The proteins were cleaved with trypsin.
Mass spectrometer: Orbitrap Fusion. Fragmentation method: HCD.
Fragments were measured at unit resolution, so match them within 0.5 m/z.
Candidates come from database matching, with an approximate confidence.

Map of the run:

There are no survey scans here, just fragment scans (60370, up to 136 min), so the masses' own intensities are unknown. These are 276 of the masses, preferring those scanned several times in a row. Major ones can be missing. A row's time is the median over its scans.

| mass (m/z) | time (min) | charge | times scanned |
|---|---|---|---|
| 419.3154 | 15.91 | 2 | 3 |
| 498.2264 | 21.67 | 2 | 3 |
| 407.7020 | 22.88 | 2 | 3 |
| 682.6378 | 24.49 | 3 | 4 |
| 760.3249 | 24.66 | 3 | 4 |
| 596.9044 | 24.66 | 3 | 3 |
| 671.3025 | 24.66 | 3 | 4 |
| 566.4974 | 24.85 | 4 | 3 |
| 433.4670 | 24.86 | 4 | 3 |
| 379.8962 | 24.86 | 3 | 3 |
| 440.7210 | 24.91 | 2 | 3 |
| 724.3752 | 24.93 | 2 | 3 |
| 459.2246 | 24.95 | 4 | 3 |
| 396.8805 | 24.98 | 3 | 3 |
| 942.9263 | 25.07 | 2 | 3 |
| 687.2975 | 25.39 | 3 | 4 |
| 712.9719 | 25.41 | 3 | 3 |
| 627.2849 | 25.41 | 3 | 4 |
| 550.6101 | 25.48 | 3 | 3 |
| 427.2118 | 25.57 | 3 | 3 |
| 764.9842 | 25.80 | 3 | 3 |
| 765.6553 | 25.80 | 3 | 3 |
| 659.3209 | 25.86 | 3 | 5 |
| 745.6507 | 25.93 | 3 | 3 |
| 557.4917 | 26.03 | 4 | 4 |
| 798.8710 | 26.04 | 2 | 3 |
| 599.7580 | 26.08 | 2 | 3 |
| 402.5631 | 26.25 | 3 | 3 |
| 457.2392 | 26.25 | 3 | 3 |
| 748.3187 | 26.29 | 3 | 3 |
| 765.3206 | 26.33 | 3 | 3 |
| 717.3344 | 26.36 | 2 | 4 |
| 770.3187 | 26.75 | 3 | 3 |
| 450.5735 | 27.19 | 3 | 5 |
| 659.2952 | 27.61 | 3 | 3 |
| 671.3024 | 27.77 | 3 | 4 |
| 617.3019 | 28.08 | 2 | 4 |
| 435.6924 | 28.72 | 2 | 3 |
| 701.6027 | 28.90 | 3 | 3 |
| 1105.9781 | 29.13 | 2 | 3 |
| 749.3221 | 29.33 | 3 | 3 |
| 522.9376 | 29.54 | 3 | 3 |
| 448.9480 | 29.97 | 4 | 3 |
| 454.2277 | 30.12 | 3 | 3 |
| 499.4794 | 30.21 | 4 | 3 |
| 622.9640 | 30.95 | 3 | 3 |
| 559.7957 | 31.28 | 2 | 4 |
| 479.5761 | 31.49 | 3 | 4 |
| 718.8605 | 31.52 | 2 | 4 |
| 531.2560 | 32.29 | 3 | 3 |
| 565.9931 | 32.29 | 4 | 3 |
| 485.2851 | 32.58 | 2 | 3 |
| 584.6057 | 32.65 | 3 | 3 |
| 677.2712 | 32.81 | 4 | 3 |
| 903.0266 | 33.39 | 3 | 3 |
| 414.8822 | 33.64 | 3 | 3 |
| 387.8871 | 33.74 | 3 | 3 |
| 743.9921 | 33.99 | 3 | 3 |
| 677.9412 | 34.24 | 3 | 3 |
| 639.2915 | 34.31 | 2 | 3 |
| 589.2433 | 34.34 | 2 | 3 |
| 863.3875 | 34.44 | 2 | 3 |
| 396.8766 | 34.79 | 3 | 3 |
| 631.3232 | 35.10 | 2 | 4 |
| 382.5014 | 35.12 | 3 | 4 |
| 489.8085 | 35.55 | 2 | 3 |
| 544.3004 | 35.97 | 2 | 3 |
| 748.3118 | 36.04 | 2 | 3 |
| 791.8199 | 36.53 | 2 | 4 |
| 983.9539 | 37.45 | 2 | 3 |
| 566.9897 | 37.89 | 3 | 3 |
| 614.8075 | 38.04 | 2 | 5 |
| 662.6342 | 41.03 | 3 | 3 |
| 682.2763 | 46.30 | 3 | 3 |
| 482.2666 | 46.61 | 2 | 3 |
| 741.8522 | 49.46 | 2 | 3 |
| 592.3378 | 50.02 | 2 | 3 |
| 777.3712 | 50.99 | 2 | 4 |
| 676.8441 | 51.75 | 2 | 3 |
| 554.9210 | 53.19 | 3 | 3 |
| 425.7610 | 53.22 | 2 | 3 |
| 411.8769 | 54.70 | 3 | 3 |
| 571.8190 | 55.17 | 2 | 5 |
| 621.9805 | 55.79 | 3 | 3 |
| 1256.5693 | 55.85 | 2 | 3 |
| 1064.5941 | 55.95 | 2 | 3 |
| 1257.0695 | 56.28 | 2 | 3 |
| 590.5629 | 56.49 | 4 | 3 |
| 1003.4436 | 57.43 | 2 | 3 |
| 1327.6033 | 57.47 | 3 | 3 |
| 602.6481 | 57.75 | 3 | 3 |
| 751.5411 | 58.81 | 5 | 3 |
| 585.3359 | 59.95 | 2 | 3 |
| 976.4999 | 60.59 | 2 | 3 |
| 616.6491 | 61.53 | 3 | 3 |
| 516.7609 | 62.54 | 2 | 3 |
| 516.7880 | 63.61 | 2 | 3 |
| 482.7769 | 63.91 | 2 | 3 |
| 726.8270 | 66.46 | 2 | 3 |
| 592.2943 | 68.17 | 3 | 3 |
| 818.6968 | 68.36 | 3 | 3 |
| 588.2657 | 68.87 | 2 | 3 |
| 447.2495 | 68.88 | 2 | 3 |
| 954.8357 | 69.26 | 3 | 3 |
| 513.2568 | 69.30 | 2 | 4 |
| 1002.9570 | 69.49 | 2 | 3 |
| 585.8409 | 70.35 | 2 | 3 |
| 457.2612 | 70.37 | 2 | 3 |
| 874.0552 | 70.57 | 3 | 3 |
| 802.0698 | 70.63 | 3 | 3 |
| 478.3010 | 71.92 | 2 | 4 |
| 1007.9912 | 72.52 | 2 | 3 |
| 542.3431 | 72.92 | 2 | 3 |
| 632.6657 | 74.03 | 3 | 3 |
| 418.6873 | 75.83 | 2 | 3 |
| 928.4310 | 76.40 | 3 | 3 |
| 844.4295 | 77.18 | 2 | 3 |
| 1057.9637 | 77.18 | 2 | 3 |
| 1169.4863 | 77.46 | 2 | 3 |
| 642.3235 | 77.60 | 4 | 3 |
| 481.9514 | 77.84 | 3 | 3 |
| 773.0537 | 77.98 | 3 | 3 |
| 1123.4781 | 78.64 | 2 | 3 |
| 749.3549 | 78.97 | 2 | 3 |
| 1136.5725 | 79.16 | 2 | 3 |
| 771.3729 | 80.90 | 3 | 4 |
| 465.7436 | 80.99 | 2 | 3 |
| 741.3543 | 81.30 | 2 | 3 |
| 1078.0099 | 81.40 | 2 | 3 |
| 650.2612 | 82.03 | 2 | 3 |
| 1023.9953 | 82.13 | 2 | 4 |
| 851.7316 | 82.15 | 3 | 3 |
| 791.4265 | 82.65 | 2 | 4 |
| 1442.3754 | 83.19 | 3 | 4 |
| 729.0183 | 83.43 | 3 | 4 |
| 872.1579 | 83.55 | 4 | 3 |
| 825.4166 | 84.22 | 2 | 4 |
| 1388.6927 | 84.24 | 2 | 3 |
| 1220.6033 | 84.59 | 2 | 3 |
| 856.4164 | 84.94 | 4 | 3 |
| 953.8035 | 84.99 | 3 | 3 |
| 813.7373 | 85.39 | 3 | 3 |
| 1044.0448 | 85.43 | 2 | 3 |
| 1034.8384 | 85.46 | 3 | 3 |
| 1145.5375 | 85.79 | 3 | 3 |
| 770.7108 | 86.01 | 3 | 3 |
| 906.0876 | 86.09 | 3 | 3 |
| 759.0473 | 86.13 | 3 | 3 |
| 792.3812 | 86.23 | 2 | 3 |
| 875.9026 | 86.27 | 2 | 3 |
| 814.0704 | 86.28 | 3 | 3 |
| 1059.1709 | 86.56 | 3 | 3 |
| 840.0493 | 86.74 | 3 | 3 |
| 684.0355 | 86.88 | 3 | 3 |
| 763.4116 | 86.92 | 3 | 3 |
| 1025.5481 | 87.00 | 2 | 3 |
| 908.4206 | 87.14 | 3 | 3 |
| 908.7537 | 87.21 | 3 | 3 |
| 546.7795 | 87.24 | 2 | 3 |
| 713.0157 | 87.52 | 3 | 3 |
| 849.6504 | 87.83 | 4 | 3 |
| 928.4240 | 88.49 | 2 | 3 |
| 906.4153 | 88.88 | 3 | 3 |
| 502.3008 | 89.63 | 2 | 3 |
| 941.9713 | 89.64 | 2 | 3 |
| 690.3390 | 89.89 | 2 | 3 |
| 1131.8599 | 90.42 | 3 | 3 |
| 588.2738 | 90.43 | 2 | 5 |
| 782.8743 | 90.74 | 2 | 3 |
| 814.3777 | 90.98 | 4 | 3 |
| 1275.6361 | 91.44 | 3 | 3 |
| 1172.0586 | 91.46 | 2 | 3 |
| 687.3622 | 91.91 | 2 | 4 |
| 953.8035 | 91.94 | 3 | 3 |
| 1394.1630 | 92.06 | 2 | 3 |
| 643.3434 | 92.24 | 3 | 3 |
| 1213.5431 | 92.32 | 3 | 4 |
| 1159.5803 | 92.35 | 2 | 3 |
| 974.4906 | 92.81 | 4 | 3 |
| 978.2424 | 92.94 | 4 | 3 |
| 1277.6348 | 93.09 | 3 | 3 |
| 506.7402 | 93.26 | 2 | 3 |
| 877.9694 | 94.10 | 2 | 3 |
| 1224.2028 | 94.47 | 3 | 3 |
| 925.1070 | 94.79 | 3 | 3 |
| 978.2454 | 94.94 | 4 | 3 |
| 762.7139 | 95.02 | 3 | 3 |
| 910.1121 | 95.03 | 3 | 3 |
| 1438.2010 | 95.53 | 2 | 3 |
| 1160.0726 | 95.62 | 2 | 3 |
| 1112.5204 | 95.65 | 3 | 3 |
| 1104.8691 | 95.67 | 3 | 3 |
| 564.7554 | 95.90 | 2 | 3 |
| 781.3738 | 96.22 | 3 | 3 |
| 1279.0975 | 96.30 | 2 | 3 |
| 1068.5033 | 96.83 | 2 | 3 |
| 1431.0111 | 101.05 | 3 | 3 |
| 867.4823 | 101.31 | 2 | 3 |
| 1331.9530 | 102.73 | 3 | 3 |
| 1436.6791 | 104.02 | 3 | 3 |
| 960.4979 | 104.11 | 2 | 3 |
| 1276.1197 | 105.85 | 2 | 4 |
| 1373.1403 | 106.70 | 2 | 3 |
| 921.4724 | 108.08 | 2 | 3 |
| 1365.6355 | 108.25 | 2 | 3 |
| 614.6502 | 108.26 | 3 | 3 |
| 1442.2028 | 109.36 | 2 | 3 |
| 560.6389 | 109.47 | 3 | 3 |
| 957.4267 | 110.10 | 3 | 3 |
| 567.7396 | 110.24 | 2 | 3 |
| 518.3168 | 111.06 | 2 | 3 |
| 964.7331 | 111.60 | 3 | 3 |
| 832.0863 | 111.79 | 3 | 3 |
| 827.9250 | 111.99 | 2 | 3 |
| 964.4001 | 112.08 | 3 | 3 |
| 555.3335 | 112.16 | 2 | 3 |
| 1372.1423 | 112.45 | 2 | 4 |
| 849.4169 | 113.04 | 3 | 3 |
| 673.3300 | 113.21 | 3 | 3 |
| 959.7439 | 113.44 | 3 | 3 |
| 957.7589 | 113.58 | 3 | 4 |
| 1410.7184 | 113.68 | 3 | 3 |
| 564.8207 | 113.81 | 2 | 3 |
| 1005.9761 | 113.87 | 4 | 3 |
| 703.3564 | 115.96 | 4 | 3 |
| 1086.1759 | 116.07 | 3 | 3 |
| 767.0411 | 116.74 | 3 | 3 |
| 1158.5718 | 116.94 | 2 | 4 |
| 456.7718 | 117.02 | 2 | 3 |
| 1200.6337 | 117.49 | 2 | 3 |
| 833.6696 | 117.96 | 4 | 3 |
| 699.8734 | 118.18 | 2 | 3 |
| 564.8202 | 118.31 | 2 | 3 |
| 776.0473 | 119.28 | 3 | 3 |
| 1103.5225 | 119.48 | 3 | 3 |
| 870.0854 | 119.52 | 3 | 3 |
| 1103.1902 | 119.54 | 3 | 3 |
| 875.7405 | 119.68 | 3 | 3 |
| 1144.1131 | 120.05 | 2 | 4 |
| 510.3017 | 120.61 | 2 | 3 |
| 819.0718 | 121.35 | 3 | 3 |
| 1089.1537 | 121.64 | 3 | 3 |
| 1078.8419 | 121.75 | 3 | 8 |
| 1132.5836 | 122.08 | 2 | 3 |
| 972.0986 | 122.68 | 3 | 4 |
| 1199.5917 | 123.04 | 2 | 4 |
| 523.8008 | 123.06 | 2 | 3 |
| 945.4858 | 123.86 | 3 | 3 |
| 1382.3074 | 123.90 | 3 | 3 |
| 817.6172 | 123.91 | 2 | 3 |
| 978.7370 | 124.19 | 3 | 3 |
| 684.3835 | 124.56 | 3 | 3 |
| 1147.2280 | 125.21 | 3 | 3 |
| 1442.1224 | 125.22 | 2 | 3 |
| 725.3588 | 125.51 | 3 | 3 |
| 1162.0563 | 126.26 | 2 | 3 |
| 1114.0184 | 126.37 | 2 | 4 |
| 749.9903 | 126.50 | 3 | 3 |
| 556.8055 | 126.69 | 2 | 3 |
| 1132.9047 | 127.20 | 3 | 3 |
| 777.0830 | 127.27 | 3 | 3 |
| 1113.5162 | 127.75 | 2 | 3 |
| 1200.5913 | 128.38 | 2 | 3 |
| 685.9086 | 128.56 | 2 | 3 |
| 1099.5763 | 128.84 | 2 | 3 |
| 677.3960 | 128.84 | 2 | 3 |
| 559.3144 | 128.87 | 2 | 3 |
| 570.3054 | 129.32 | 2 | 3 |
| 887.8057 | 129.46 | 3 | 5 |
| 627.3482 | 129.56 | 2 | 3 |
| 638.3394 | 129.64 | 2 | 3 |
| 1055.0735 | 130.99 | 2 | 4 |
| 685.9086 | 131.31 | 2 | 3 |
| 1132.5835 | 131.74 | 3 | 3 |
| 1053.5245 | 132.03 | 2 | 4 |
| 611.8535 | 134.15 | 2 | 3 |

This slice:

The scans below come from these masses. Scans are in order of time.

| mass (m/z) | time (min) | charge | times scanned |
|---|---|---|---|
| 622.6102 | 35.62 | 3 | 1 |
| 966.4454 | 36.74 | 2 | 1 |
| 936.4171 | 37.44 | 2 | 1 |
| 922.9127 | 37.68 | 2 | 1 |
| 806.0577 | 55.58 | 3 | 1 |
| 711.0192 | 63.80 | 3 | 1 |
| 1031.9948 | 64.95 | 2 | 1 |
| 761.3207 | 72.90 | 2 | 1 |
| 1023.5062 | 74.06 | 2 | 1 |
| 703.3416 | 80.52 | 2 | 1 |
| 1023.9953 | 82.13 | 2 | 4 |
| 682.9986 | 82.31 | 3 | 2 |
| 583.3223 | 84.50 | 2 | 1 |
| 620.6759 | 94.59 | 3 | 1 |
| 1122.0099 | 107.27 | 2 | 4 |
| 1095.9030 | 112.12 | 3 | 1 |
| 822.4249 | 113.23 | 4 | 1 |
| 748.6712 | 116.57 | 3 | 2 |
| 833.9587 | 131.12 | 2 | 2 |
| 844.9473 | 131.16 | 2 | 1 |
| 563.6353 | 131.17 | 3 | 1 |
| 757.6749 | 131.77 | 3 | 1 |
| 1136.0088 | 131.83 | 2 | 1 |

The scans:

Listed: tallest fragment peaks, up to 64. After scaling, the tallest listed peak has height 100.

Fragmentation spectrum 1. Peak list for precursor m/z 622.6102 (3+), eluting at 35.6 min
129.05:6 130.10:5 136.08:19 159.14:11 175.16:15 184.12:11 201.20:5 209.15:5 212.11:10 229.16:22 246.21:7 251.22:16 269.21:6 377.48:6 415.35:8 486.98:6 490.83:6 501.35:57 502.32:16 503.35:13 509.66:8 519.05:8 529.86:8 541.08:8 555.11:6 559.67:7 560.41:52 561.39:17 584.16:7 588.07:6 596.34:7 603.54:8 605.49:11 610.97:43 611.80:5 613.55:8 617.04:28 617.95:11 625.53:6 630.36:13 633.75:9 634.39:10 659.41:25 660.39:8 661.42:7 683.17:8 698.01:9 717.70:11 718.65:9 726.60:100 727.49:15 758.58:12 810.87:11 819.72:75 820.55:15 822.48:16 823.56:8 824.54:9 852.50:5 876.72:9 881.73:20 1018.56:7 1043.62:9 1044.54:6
Proposed peptide: NNWGQTEQQQEPSAAR, carrying a sodium ion in place of a proton (+21.982 Da) at an undetermined site, highly likely
Marked peaks:
  175.16 y1
  246.21 y2
  501.35 y5
  251.22 y5^2
  630.36 y6
  758.58 y7
  633.75 y11^2
  698.01 y12^2
  726.60 y13^2
  819.72 y14^2
  876.72 y15^2
  229.16 b2
  415.35 b3
  852.50 b7
  490.83 b8^2
  212.11 b2-NH3
  201.20 a2
  617.04 precursor-H2O^3
  159.14 imm. W
  502.32 y5 M+1

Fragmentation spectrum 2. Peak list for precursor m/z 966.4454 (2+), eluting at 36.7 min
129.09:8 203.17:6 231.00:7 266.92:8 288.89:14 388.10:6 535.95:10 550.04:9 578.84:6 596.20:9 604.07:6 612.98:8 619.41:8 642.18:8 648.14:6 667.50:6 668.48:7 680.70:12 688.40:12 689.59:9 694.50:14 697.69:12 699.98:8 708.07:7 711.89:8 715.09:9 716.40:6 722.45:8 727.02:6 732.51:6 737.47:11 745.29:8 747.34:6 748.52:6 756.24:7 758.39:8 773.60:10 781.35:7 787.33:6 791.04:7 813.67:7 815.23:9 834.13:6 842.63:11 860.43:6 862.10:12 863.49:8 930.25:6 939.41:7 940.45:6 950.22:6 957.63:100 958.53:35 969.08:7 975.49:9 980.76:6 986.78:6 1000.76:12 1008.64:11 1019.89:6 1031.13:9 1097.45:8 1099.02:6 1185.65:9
Proposed peptide: TEEEEEDLPDAQTAAKR, almost certain
Marked peaks:
  745.29 y7
  860.43 y8
  535.95 y10^2
  1185.65 y11
  722.45 y13^2
  231.00 b2
  747.34 b6
  862.10 b7
  975.49 b8
  939.41 y9-H2O
  203.17 a2
  842.63 y15-H2O^2 or y8-H2O

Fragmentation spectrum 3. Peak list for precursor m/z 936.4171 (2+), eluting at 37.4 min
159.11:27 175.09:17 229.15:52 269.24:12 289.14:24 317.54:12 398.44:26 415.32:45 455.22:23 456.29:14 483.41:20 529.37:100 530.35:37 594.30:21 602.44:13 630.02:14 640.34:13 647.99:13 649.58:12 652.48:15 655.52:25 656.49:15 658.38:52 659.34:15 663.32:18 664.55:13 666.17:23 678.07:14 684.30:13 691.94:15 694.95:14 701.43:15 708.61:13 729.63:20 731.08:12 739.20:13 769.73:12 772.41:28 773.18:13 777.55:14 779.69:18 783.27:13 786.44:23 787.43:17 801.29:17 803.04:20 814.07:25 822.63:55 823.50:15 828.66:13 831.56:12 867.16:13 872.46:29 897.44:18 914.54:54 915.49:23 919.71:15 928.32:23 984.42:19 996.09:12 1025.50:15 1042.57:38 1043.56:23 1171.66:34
Against scan 1, this peptide measures about 6.01 Da heavier. Recurring here: scan 1's b2, b3 and y1. Shifted by that mass, divided by the ion's charge: scan 1's y13^2 to 729.63, y14^2 to 822.63.
Proposed peptide: NNWGQTEQQQEPS(fo)AAR, highly likely
Marked peaks:
  175.09 y1
  529.37 y5
  658.38 y6
  786.44 y7
  914.54 y8
  1042.57 y9
  1171.66 y10
  729.63 y13^2
  822.63 y14^2
  229.15 b2
  415.32 b3
  701.43 b6
  640.34 y6-H2O
  897.44 y8-NH3
  1025.50 y9-NH3
  455.22 b4-NH3
  684.30 b6-NH3
  159.11 imm. W
  530.35 y5 M+1
  659.34 y6 M+1
  915.49 y8 M+1
  1043.56 y9 M+1

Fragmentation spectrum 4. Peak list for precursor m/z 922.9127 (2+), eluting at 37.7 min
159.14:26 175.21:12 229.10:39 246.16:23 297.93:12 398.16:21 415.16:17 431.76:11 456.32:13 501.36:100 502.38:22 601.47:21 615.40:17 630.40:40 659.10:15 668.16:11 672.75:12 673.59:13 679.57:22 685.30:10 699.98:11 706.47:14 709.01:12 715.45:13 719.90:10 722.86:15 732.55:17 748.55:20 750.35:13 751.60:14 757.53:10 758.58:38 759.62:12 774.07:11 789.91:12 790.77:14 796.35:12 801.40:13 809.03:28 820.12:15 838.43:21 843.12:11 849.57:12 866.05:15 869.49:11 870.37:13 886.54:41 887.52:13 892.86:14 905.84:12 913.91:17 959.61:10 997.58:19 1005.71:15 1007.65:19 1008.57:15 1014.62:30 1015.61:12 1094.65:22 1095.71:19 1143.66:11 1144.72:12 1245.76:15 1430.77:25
Against scan 1, the neutral mass is about 21.00 Da lighter. The peaks in common include scan 1's b2, b3, y1, y2, y5, y6 and y7. Moved by the same mass, divided by the ion's charge: that scan's y14^2 to 809.03, y15^2 to 866.05.
Proposed peptide: NNWGQ(deam)TEQQQEPSAAR, more likely than not; NNWGQTEQ(deam)QQEPSAAR, less likely
Marked peaks (best match):
  175.21 y1
  246.16 y2
  501.36 y5
  630.40 y6
  758.58 y7
  886.54 y8
  1014.62 y9
  1143.66 y10
  1430.77 y13
  809.03 y14^2
  866.05 y15^2
  229.10 b2
  415.16 b3
  601.47 b5
  959.61 b8
  869.49 y8-NH3
  997.58 y9-NH3
  398.16 b3-NH3
  685.30 b6-NH3
  913.91 precursor-H2O^2
  159.14 imm. W
  502.38 y5 M+1
  759.62 y7 M+1
  887.52 y8 M+1
  1015.61 y9 M+1

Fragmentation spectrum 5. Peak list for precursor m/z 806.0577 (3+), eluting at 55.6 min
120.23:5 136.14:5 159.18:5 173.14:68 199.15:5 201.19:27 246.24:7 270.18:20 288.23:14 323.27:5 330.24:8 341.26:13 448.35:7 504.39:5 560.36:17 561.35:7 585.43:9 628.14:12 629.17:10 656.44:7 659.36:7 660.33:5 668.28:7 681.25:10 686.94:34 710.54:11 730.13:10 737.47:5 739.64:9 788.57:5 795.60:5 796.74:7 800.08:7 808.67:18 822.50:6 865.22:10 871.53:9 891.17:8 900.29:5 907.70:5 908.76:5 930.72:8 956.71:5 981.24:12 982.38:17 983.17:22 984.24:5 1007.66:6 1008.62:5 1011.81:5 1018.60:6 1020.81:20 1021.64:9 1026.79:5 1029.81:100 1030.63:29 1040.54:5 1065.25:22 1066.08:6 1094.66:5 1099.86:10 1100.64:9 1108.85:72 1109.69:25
Proposed peptide: SLSAPTMLHNSSGDFSQAHSTLK, almost certain
Marked peaks:
  448.35 y4
  585.43 y5
  656.44 y6
  871.53 y8
  1018.60 y9
  808.67 y15^2
  865.22 y16^2
  930.72 y17^2
  981.24 y18^2
  1029.81 y19^2
  686.94 y19^3
  1065.25 y20^2
  710.54 y20^3
  1108.85 y21^2
  201.19 b2
  288.23 b3
  270.18 b3-H2O
  341.26 b4-H2O
  173.14 a2
  739.64 y21^3 or y14^2
  120.23 imm. F

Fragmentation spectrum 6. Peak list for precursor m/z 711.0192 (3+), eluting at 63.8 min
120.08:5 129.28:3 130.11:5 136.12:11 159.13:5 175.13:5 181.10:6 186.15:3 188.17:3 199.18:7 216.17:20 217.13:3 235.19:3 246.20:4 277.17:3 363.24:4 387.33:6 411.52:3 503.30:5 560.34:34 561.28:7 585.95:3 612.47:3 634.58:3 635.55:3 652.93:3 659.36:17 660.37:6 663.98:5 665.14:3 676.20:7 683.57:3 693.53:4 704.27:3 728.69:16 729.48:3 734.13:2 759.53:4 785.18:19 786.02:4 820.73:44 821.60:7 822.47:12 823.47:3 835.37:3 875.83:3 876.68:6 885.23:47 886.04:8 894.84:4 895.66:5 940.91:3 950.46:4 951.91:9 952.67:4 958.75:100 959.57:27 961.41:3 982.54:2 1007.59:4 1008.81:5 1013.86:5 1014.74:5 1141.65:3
Proposed peptide: SQFEALERPQADEQDIVR, almost certain
Marked peaks:
  175.13 y1
  387.33 y3
  759.53 y6
  585.95 y10^2
  663.98 y11^2
  728.69 y12^2
  785.18 y13^2
  820.73 y14^2
  885.23 y15^2
  958.75 y16^2
  216.17 b2
  363.24 b3
  961.41 b8
  612.47 y5-H2O
  199.18 b2-NH3
  659.36 b6-NH3
  188.17 a2
  120.08 imm. F
  660.37 b6-NH3 M+1

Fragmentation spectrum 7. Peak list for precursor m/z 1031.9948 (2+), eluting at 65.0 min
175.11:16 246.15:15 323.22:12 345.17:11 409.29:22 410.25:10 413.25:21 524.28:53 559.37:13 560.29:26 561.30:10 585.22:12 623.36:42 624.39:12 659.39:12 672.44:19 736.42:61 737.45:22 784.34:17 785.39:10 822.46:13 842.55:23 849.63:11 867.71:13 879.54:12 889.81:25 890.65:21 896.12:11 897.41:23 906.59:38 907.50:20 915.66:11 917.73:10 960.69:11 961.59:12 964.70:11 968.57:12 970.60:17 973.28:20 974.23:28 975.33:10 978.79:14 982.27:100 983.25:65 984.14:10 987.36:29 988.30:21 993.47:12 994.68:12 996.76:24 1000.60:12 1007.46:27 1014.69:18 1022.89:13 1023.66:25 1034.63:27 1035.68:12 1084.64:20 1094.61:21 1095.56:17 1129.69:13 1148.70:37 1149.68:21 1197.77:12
Proposed peptide: GGGTGTN(deam)GQALNQGIIVDM(ox)SR, highly likely
Marked peaks:
  175.11 y1
  409.29 y3
  524.28 y4
  623.36 y5
  736.42 y6
  849.63 y7
  906.59 y8
  1034.63 y9
  1148.70 y10
  867.71 y16^2
  896.12 y17^2
  413.25 b6-H2O
  585.22 b8-H2O
  784.34 b10-H2O
  897.41 b11-H2O
  624.39 y5 M+1
  737.45 y6 M+1
  907.50 y8 M+1
  1035.68 y9 M+1
  1149.68 y10 M+1

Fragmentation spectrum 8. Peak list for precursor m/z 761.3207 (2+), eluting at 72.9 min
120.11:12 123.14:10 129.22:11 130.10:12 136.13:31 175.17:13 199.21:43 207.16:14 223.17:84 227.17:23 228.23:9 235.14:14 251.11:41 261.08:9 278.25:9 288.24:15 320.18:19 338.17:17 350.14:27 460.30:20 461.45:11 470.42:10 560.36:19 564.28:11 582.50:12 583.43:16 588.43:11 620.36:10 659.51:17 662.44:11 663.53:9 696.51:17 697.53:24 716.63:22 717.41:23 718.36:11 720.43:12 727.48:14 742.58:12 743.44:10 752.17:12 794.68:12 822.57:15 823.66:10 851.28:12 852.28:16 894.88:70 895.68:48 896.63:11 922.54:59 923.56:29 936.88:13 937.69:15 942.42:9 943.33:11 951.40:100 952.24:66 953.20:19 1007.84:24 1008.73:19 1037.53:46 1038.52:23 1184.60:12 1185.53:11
Proposed peptide: SYSFDYPSDMGPR, almost certain
Marked peaks:
  175.17 y1
  460.30 y4
  662.44 y6
  922.54 y8
  1037.53 y9
  1184.60 y10
  251.11 b2
  338.17 b3
  320.18 b3-H2O
  223.17 a2
  120.11 imm. F
  136.13 imm. Y
  923.56 y8 M+1
  1038.52 y9 M+1
  1185.53 y10 M+1

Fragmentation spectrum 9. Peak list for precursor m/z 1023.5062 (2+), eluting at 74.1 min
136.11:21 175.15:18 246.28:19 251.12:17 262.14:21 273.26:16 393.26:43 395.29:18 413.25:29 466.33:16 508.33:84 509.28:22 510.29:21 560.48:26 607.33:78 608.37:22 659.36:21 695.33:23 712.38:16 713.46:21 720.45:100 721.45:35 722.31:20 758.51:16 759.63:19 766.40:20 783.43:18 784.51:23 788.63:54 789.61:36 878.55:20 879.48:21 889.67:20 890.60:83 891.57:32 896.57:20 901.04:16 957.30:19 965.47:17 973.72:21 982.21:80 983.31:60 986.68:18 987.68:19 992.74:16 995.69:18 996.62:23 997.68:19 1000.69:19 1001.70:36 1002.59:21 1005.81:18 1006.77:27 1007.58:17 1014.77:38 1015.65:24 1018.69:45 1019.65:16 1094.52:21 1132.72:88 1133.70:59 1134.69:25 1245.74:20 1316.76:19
Proposed peptide: GGGTGTNGQALNQGIIVDMSR, almost certain
Marked peaks:
  175.15 y1
  262.14 y2
  393.26 y3
  508.33 y4
  607.33 y5
  720.45 y6
  890.60 y8
  1018.69 y9
  1132.72 y10
  1245.74 y11
  1316.76 y12
  273.26 b4
  413.25 b6-H2O
  712.38 b9-H2O
  713.46 b9-NH3
  783.43 b10-H2O
  784.51 b10-NH3
  896.57 b11-H2O
  1014.77 precursor-H2O^2
  509.28 y4 M+1
  608.37 y5 M+1
  721.45 y6 M+1
  891.57 y8 M+1
  1019.65 y9 M+1
  1133.70 y10 M+1

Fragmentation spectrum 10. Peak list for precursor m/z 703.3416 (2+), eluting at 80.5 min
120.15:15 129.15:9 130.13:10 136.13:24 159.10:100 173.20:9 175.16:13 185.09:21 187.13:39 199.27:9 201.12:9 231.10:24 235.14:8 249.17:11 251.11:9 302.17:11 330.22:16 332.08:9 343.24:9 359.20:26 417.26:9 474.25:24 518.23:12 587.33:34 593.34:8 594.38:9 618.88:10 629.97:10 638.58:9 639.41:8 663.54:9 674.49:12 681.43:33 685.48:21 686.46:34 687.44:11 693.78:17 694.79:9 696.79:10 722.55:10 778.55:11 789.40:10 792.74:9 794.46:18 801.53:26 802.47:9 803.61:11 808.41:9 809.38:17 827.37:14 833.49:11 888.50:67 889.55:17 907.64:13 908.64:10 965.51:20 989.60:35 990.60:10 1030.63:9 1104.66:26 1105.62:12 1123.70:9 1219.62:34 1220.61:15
Proposed peptide: SVDDTSDVIDALR, almost certain
Marked peaks:
  175.16 y1
  359.20 y3
  474.25 y4
  587.33 y5
  686.46 y6
  801.53 y7
  888.50 y8
  989.60 y9
  1104.66 y10
  1219.62 y11
  187.13 b2
  302.17 b3
  417.26 b4
  518.23 b5
  159.10 a2
  687.44 y6 M+1
  802.47 y7 M+1
  889.55 y8 M+1
  990.60 y9 M+1
  1105.62 y10 M+1
  1220.61 y11 M+1

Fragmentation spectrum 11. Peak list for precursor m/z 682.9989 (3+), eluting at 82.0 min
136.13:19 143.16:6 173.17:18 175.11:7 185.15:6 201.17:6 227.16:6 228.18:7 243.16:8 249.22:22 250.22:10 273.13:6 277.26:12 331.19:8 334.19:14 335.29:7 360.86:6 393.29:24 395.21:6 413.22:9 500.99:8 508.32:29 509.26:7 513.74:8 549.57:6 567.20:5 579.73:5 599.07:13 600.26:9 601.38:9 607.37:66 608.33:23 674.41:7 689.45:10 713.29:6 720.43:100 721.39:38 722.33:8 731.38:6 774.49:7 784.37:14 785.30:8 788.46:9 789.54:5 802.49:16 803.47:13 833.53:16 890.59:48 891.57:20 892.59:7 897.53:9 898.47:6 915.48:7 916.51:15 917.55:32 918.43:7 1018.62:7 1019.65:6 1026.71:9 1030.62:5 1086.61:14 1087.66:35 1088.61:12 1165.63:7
Compared with scan 9, the neutral mass is about 0.98 Da heavier. The peaks in common include scan 9's b4, y1, y3, y4, y5, y6, y8 and y9.
Proposed peptide: GGGTGTN(deam)GQALNQGIIVDMSR, highly likely; GGGTGTNGQ(deam)ALNQGIIVDMSR, less likely
Marked peaks (best match):
  175.11 y1
  393.29 y3
  508.32 y4
  607.37 y5
  720.43 y6
  360.86 y6^2
  833.53 y7
  890.59 y8
  1018.62 y9
  273.13 b4
  731.38 b9
  802.49 b10
  915.48 b11
  413.22 b6-H2O
  713.29 b9-H2O
  784.37 b10-H2O
  897.53 b11-H2O
  599.07 b14-H2O^2
  509.26 y4 M+1
  608.33 y5 M+1
  721.39 y6 M+1
  785.30 b10-H2O M+1
  891.57 y8 M+1

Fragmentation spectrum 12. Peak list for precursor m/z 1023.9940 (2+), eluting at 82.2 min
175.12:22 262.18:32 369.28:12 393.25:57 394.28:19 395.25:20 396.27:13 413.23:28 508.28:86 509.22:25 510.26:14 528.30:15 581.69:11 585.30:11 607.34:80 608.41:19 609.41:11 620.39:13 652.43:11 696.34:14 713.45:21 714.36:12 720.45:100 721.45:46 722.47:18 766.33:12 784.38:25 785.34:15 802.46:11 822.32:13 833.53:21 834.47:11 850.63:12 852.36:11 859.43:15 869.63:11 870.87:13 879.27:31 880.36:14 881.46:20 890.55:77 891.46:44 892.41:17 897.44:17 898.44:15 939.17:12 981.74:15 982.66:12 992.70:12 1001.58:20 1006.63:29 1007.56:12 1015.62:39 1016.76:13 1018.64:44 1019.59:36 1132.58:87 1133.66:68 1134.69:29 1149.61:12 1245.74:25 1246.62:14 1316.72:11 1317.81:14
Same neutral mass as scan 11, in a different charge state and at about the same time. Recurring here: scan 11's y1, y3, y4, y5, y6, y7, y8 and y9.
Proposed peptide: GGGTGTN(deam)GQALNQGIIVDMSR, highly likely
Marked peaks:
  175.12 y1
  262.18 y2
  393.25 y3
  508.28 y4
  607.34 y5
  720.45 y6
  833.53 y7
  890.55 y8
  1018.64 y9
  1132.58 y10
  1245.74 y11
  1316.72 y12
  859.43 y16^2
  802.46 b10
  1001.58 y9-NH3
  413.23 b6-H2O
  528.30 b7-H2O
  585.30 b8-H2O
  784.38 b10-H2O
  897.44 b11-H2O
  394.28 y3 M+1
  509.22 y4 M+1
  608.41 y5 M+1
  721.45 y6 M+1
  834.47 y7 M+1
  891.46 y8 M+1
  1019.59 y9 M+1
  1133.66 y10 M+1
  1246.62 y11 M+1

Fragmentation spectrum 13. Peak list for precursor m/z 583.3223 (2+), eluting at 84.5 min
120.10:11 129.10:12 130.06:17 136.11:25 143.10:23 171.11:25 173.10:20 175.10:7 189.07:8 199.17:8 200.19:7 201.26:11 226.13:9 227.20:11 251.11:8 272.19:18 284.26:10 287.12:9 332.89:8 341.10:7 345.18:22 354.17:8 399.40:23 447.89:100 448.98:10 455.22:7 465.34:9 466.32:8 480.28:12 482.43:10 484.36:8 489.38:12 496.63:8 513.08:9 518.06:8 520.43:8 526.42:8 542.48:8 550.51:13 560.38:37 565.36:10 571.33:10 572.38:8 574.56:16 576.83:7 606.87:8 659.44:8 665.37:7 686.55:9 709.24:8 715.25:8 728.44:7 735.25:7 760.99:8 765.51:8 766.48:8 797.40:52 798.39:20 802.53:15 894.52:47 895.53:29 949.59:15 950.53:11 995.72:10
Proposed peptide: GLTPPELWPR, almost certain
Marked peaks:
  175.10 y1
  571.33 y4
  797.40 y6
  399.40 y6^2
  894.52 y7
  447.89 y7^2
  171.11 b2
  466.32 b5
  143.10 a2
  341.10 a4
  272.19 b3 or y2
  574.56 precursor-H2O^2
  798.39 y6 M+1
  895.53 y7 M+1

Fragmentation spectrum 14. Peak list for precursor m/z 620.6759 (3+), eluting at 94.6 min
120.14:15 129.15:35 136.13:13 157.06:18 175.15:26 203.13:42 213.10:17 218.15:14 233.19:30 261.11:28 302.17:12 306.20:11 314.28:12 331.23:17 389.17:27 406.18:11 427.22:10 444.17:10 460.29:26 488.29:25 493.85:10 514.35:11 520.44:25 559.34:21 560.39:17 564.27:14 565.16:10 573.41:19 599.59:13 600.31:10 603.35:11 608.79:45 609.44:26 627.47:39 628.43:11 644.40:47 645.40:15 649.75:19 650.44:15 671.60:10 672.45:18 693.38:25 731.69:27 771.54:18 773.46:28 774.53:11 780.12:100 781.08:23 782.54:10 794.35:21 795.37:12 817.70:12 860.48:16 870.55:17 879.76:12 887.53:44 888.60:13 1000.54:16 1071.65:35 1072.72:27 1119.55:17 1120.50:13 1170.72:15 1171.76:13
Proposed peptide: SDVPYKVAINEAIELAK, almost certain
Marked peaks:
  218.15 y2
  331.23 y3
  460.29 y4
  573.41 y5
  644.40 y6
  773.46 y7
  887.53 y8
  444.17 y8^2
  1000.54 y9
  1071.65 y10
  1170.72 y11
  731.69 y13^2
  488.29 y13^3
  780.12 y14^2
  203.13 b2
  302.17 b3
  860.48 b8
  608.79 b11^2
  129.15 y1-H2O
  314.28 y3-NH3
  672.45 b6-H2O
  175.15 a2
  136.13 imm. Y
  645.40 y6 M+1
  774.53 y7 M+1
  888.60 y8 M+1
  1072.72 y10 M+1
  1171.76 y11 M+1

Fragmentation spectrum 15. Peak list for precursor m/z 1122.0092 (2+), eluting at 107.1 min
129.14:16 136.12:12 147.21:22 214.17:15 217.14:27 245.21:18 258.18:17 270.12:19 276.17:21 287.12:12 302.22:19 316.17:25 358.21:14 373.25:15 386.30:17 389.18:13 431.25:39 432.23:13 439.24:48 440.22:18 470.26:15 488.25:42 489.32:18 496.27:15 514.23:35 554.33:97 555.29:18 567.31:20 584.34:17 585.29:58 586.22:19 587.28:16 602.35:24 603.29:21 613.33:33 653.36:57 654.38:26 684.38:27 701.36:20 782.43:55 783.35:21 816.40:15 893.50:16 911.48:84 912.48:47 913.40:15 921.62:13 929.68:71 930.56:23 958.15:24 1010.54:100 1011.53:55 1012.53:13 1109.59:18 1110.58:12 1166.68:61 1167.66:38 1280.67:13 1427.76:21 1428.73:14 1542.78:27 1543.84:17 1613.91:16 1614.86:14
Proposed peptide: VNDGPFADFNGVVEEVDYEK, almost certain
Marked peaks:
  147.21 y1
  276.17 y2
  439.24 y3
  554.33 y4
  653.36 y5
  782.43 y6
  911.48 y7
  1010.54 y8
  1109.59 y9
  1166.68 y10
  1280.67 y11
  1427.76 y12
  1542.78 y13
  1613.91 y14
  929.68 y16^2
  958.15 y17^2
  214.17 b2
  386.30 b4
  701.36 b7
  816.40 b8
  129.14 y1-H2O
  258.18 y2-H2O
  893.50 y7-H2O
  613.33 b6-NH3
  684.38 b7-NH3
  358.21 a4
  602.35 a6
  136.12 imm. Y
  440.22 y3 M+1
  555.29 y4 M+1
  654.38 y5 M+1
  783.35 y6 M+1
  912.48 y7 M+1
  1011.53 y8 M+1
  1110.58 y9 M+1
  1167.66 y10 M+1
  1428.73 y12 M+1
  1543.84 y13 M+1
  1614.86 y14 M+1

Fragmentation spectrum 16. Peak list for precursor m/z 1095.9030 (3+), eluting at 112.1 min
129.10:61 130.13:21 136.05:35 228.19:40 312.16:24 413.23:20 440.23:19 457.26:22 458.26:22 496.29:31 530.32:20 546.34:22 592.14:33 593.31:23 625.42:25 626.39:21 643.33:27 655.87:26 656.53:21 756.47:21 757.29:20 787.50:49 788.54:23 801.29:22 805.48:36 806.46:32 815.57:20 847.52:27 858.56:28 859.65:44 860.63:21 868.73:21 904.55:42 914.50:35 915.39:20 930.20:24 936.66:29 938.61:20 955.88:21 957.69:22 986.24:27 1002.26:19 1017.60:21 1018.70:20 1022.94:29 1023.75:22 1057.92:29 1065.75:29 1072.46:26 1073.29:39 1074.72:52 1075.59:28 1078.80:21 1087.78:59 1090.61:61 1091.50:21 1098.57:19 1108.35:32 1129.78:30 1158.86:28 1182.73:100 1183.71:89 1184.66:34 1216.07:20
Proposed peptide: DTLTDKIAGLDVGADDYLVKPFALEELHAR, highly likely
Marked peaks:
  496.29 y4
  625.42 y5
  938.61 y8
  1182.73 y10
  592.14 y10^2
  1022.94 y18^2
  1072.46 y19^2
  1129.78 y20^2
  914.50 y25^3
  1057.92 y29^3
  546.34 b5
  787.50 b7
  858.56 b8
  228.19 y2-H2O
  312.16 b3-H2O
  413.23 b4-H2O
  930.20 b18-H2O^2
  136.05 imm. Y
  788.54 b7 M+1
  1183.71 y10 M+1

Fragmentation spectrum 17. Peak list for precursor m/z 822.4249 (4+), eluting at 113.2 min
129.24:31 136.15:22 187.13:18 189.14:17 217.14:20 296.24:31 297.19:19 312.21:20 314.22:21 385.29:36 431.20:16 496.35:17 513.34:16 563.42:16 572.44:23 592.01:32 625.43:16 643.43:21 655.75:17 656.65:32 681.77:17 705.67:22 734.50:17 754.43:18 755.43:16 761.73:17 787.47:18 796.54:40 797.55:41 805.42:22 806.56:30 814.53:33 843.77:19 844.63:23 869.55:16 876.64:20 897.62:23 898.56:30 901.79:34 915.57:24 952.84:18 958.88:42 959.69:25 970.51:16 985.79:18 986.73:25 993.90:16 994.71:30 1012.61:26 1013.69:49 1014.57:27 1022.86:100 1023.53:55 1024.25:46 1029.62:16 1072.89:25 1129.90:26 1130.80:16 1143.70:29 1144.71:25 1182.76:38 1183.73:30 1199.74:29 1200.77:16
Proposed peptide: no peptide assigned

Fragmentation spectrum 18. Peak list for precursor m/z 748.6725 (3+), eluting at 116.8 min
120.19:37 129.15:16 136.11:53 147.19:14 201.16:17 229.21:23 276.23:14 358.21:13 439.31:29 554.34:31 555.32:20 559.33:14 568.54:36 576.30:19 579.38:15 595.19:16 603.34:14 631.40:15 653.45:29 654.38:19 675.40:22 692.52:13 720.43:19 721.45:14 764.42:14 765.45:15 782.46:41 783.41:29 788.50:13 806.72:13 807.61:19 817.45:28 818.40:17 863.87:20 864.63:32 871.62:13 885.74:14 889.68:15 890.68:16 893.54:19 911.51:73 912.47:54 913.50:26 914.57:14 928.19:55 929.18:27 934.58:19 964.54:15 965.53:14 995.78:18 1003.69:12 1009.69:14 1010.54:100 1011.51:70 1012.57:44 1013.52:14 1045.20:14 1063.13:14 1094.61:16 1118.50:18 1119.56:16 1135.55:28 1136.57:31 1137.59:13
Relative to scan 15, this peptide measures about 0.99 Da heavier. The peaks in common include that scan's y1, y2, y3, y4, y5, y6, y7 and y8.
Proposed peptide: VN(deam)DGPFADFNGVVEEVDYEK, highly likely; VNDGPFADFN(deam)GVVEEVDYEK, less likely
Marked peaks (best match):
  147.19 y1
  276.23 y2
  439.31 y3
  554.34 y4
  653.45 y5
  782.46 y6
  911.51 y7
  1010.54 y8
  807.61 y14^2
  631.40 b6
  817.45 b8
  964.54 b9
  1135.55 b11
  568.54 b11^2
  129.15 y1-H2O
  764.42 y6-H2O
  765.45 y6-NH3
  559.33 b11-H2O^2
  603.34 a6
  120.19 imm. F
  136.11 imm. Y
  818.40 b8 M+1
  912.47 y7 M+1
  1011.51 y8 M+1

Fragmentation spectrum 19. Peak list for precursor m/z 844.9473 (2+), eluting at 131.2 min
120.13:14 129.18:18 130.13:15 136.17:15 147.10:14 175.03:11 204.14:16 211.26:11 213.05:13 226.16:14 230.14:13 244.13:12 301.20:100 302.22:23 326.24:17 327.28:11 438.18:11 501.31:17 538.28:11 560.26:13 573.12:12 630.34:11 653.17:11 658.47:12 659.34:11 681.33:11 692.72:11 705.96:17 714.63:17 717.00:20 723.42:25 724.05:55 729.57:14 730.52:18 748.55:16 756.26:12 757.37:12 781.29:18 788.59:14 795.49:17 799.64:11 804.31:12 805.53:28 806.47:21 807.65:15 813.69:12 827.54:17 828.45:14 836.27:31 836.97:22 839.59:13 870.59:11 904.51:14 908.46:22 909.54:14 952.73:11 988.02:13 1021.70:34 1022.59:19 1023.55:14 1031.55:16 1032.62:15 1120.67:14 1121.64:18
Proposed peptide: ENPDLVLLDIMLPGK + a sodium ion in place of a proton (+21.982 Da) (site open), highly likely
Marked peaks:
  147.10 y1
  204.14 y2
  301.20 y3
  658.47 y6
  795.49 y7
  908.46 y8
  1021.70 y9
  1120.67 y10
  723.42 y13^2
  244.13 b2
  1031.55 b9
  129.18 y1-H2O
  226.16 b2-H2O
  438.18 b4-H2O
  836.27 precursor-H2O^2
  909.54 y8 M+1
  1022.59 y9 M+1

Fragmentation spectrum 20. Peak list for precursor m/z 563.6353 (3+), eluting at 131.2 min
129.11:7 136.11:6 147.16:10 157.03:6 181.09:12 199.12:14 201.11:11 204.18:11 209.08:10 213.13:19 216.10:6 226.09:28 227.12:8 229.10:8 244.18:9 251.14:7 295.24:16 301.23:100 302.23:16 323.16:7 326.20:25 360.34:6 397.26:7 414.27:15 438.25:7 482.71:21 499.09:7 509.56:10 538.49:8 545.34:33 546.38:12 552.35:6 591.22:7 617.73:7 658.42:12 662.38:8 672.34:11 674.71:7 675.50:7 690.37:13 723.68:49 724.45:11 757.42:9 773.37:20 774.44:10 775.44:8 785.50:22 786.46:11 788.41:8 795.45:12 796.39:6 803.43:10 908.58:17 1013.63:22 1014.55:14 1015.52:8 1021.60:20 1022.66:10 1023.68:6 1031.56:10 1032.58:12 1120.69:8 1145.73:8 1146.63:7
Same neutral mass as scan 19, at another charge and at about the same time. Shared peaks include that scan's y2, y3, y6, y7, y8, y9, y10 and y13^2.
Proposed peptide: ENPDLVLLDIMLPGK and a sodium ion in place of a proton (+21.982 Da), position not fixed by the fragments, highly likely
Marked peaks:
  147.16 y1
  204.18 y2
  301.23 y3
  414.27 y4
  545.34 y5
  658.42 y6
  795.45 y7
  908.58 y8
  1021.60 y9
  1120.69 y10
  723.68 y13^2
  244.18 b2
  1031.56 b9
  129.11 y1-H2O
  397.26 y4-NH3
  226.09 b2-H2O
  323.16 b3-H2O
  438.25 b4-H2O
  216.10 a2
  546.38 y5 M+1
  796.39 y7 M+1
  1022.66 y9 M+1

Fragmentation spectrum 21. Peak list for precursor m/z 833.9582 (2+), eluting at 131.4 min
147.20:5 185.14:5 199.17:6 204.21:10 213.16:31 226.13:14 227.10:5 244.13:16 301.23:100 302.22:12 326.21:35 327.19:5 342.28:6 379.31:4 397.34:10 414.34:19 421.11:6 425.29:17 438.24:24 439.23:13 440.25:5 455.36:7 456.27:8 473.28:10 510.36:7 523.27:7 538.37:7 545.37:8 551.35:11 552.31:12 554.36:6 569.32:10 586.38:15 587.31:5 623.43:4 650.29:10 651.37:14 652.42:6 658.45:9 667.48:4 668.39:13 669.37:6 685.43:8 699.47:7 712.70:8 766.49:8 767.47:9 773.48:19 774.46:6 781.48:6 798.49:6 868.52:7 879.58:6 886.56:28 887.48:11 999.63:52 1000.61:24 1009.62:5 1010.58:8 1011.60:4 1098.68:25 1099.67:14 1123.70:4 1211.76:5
Relative to scan 19, the neutral mass is about 21.98 Da lighter. Shared peaks include that scan's b2, y1, y2, y3 and y6. Moved by the same mass: that scan's b9 to 1009.62, y7 to 773.48, y8 to 886.56, y9 to 999.63, y10 to 1098.68.
Proposed peptide: ENPDLVLLDIMLPGK, almost certain
Marked peaks:
  147.20 y1
  204.21 y2
  301.23 y3
  414.34 y4
  545.37 y5
  658.45 y6
  773.48 y7
  886.56 y8
  999.63 y9
  1098.68 y10
  1211.76 y11
  712.70 y13^2
  244.13 b2
  456.27 b4
  569.32 b5
  668.39 b6
  781.48 b7
  1009.62 b9
  397.34 y4-NH3
  868.52 y8-H2O
  226.13 b2-H2O
  438.24 b4-H2O
  551.35 b5-H2O
  552.31 b5-NH3
  650.29 b6-H2O
  651.37 b6-NH3
  652.42 b6-NH3 M+1
  669.37 b6 M+1
  774.46 y7 M+1
  887.48 y8 M+1
  1000.61 y9 M+1
  1099.67 y10 M+1

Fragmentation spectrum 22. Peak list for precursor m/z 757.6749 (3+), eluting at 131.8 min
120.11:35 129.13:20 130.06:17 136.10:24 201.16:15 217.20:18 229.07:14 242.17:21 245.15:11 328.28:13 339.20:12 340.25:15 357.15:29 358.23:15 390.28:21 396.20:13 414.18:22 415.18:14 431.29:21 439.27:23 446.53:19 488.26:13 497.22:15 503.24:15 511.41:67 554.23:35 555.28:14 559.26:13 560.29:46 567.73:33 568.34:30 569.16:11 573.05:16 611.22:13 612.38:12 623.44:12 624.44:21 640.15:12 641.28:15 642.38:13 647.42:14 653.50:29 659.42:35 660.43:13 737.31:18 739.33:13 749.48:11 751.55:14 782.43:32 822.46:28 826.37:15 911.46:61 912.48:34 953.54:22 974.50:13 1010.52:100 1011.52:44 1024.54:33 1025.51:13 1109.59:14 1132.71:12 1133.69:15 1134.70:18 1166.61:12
Compared with scan 15, the neutral mass is about 28.00 Da heavier. Recurring here: scan 15's y3, y4, y5, y6, y7, y8, y9 and y10. Moved by the same mass: scan 15's b2 to 242.17, b4 to 414.18.
Proposed peptide: (fo)-VNDGPFADFNGVVEEVDYEK, highly likely
Marked peaks:
  439.27 y3
  554.23 y4
  653.50 y5
  782.43 y6
  911.46 y7
  1010.52 y8
  1109.59 y9
  1166.61 y10
  242.17 b2
  357.15 b3
  414.18 b4
  511.41 b5
  129.13 y1-H2O
  339.20 b3-H2O
  396.20 b4-H2O
  826.37 b8-H2O
  641.28 b6-NH3 or y11^2
  120.11 imm. F
  136.10 imm. Y
  555.28 y4 M+1
  912.48 y7 M+1
  1011.52 y8 M+1

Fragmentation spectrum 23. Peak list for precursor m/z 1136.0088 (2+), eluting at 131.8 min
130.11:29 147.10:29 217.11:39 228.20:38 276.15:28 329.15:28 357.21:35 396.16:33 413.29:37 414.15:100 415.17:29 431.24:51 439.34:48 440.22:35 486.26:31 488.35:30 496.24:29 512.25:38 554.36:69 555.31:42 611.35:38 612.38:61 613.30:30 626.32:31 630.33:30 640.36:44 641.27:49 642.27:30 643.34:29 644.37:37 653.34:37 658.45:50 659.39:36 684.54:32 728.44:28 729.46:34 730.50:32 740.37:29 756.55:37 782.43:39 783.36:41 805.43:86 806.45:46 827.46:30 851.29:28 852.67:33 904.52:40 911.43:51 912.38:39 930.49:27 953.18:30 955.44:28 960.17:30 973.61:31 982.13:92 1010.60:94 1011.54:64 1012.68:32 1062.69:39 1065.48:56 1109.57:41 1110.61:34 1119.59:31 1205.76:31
The same neutral mass as scan 22, at another charge and at about the same time. Shared peaks include scan 22's b4, y3, y4, y5, y6, y7, y8 and y9.
Proposed peptide: (fo)-VNDGPFADFNGVVEEVDYEK, more likely than not
Marked peaks:
  147.10 y1
  276.15 y2
  439.34 y3
  554.36 y4
  653.34 y5
  782.43 y6
  911.43 y7
  1010.60 y8
  1109.57 y9
  357.21 b3
  414.15 b4
  658.45 b6
  729.46 b7
  130.11 y1-NH3
  396.16 b4-H2O
  640.36 b6-H2O
  827.46 b8-NH3
  329.15 a3
  630.33 a6
  641.27 b6-NH3 or y11^2
  415.17 b4 M+1
  1011.54 y8 M+1
  1110.61 y9 M+1

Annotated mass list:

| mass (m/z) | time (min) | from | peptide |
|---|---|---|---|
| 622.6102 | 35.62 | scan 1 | NNWGQTEQQQEPSAAR with a sodium ion in place of a proton (+21.982 Da) (unlocalised) |
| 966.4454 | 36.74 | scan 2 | TEEEEEDLPDAQTAAKR |
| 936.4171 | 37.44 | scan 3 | NNWGQTEQQQEPS(fo)AAR |
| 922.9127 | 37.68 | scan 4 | NNWGQ(deam)TEQQQEPSAAR (uncertain) |
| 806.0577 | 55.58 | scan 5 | SLSAPTMLHNSSGDFSQAHSTLK |
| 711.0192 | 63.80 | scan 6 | SQFEALERPQADEQDIVR |
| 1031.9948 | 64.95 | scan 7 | GGGTGTN(deam)GQALNQGIIVDM(ox)SR |
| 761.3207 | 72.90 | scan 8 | SYSFDYPSDMGPR |
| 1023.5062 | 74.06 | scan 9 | GGGTGTNGQALNQGIIVDMSR |
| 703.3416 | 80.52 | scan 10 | SVDDTSDVIDALR |
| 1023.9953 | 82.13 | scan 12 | GGGTGTN(deam)GQALNQGIIVDMSR |
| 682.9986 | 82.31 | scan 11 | GGGTGTN(deam)GQALNQGIIVDMSR (site uncertain) |
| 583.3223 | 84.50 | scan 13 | GLTPPELWPR |
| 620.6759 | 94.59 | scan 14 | SDVPYKVAINEAIELAK |
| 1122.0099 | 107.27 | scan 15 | VNDGPFADFNGVVEEVDYEK |
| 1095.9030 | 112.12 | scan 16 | DTLTDKIAGLDVGADDYLVKPFALEELHAR |
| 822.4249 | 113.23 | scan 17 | unlabelled |
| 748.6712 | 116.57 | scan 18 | VN(deam)DGPFADFNGVVEEVDYEK (site uncertain) |
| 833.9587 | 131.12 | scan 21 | ENPDLVLLDIMLPGK |
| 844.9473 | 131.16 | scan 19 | ENPDLVLLDIMLPGK plus a sodium ion in place of a proton (+21.982 Da), site not determined |
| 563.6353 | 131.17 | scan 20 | ENPDLVLLDIMLPGK with a sodium ion in place of a proton (+21.982 Da); the site is not settled |
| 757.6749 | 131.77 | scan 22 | (fo)-VNDGPFADFNGVVEEVDYEK |
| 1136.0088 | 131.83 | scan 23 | (fo)-VNDGPFADFNGVVEEVDYEK (uncertain) |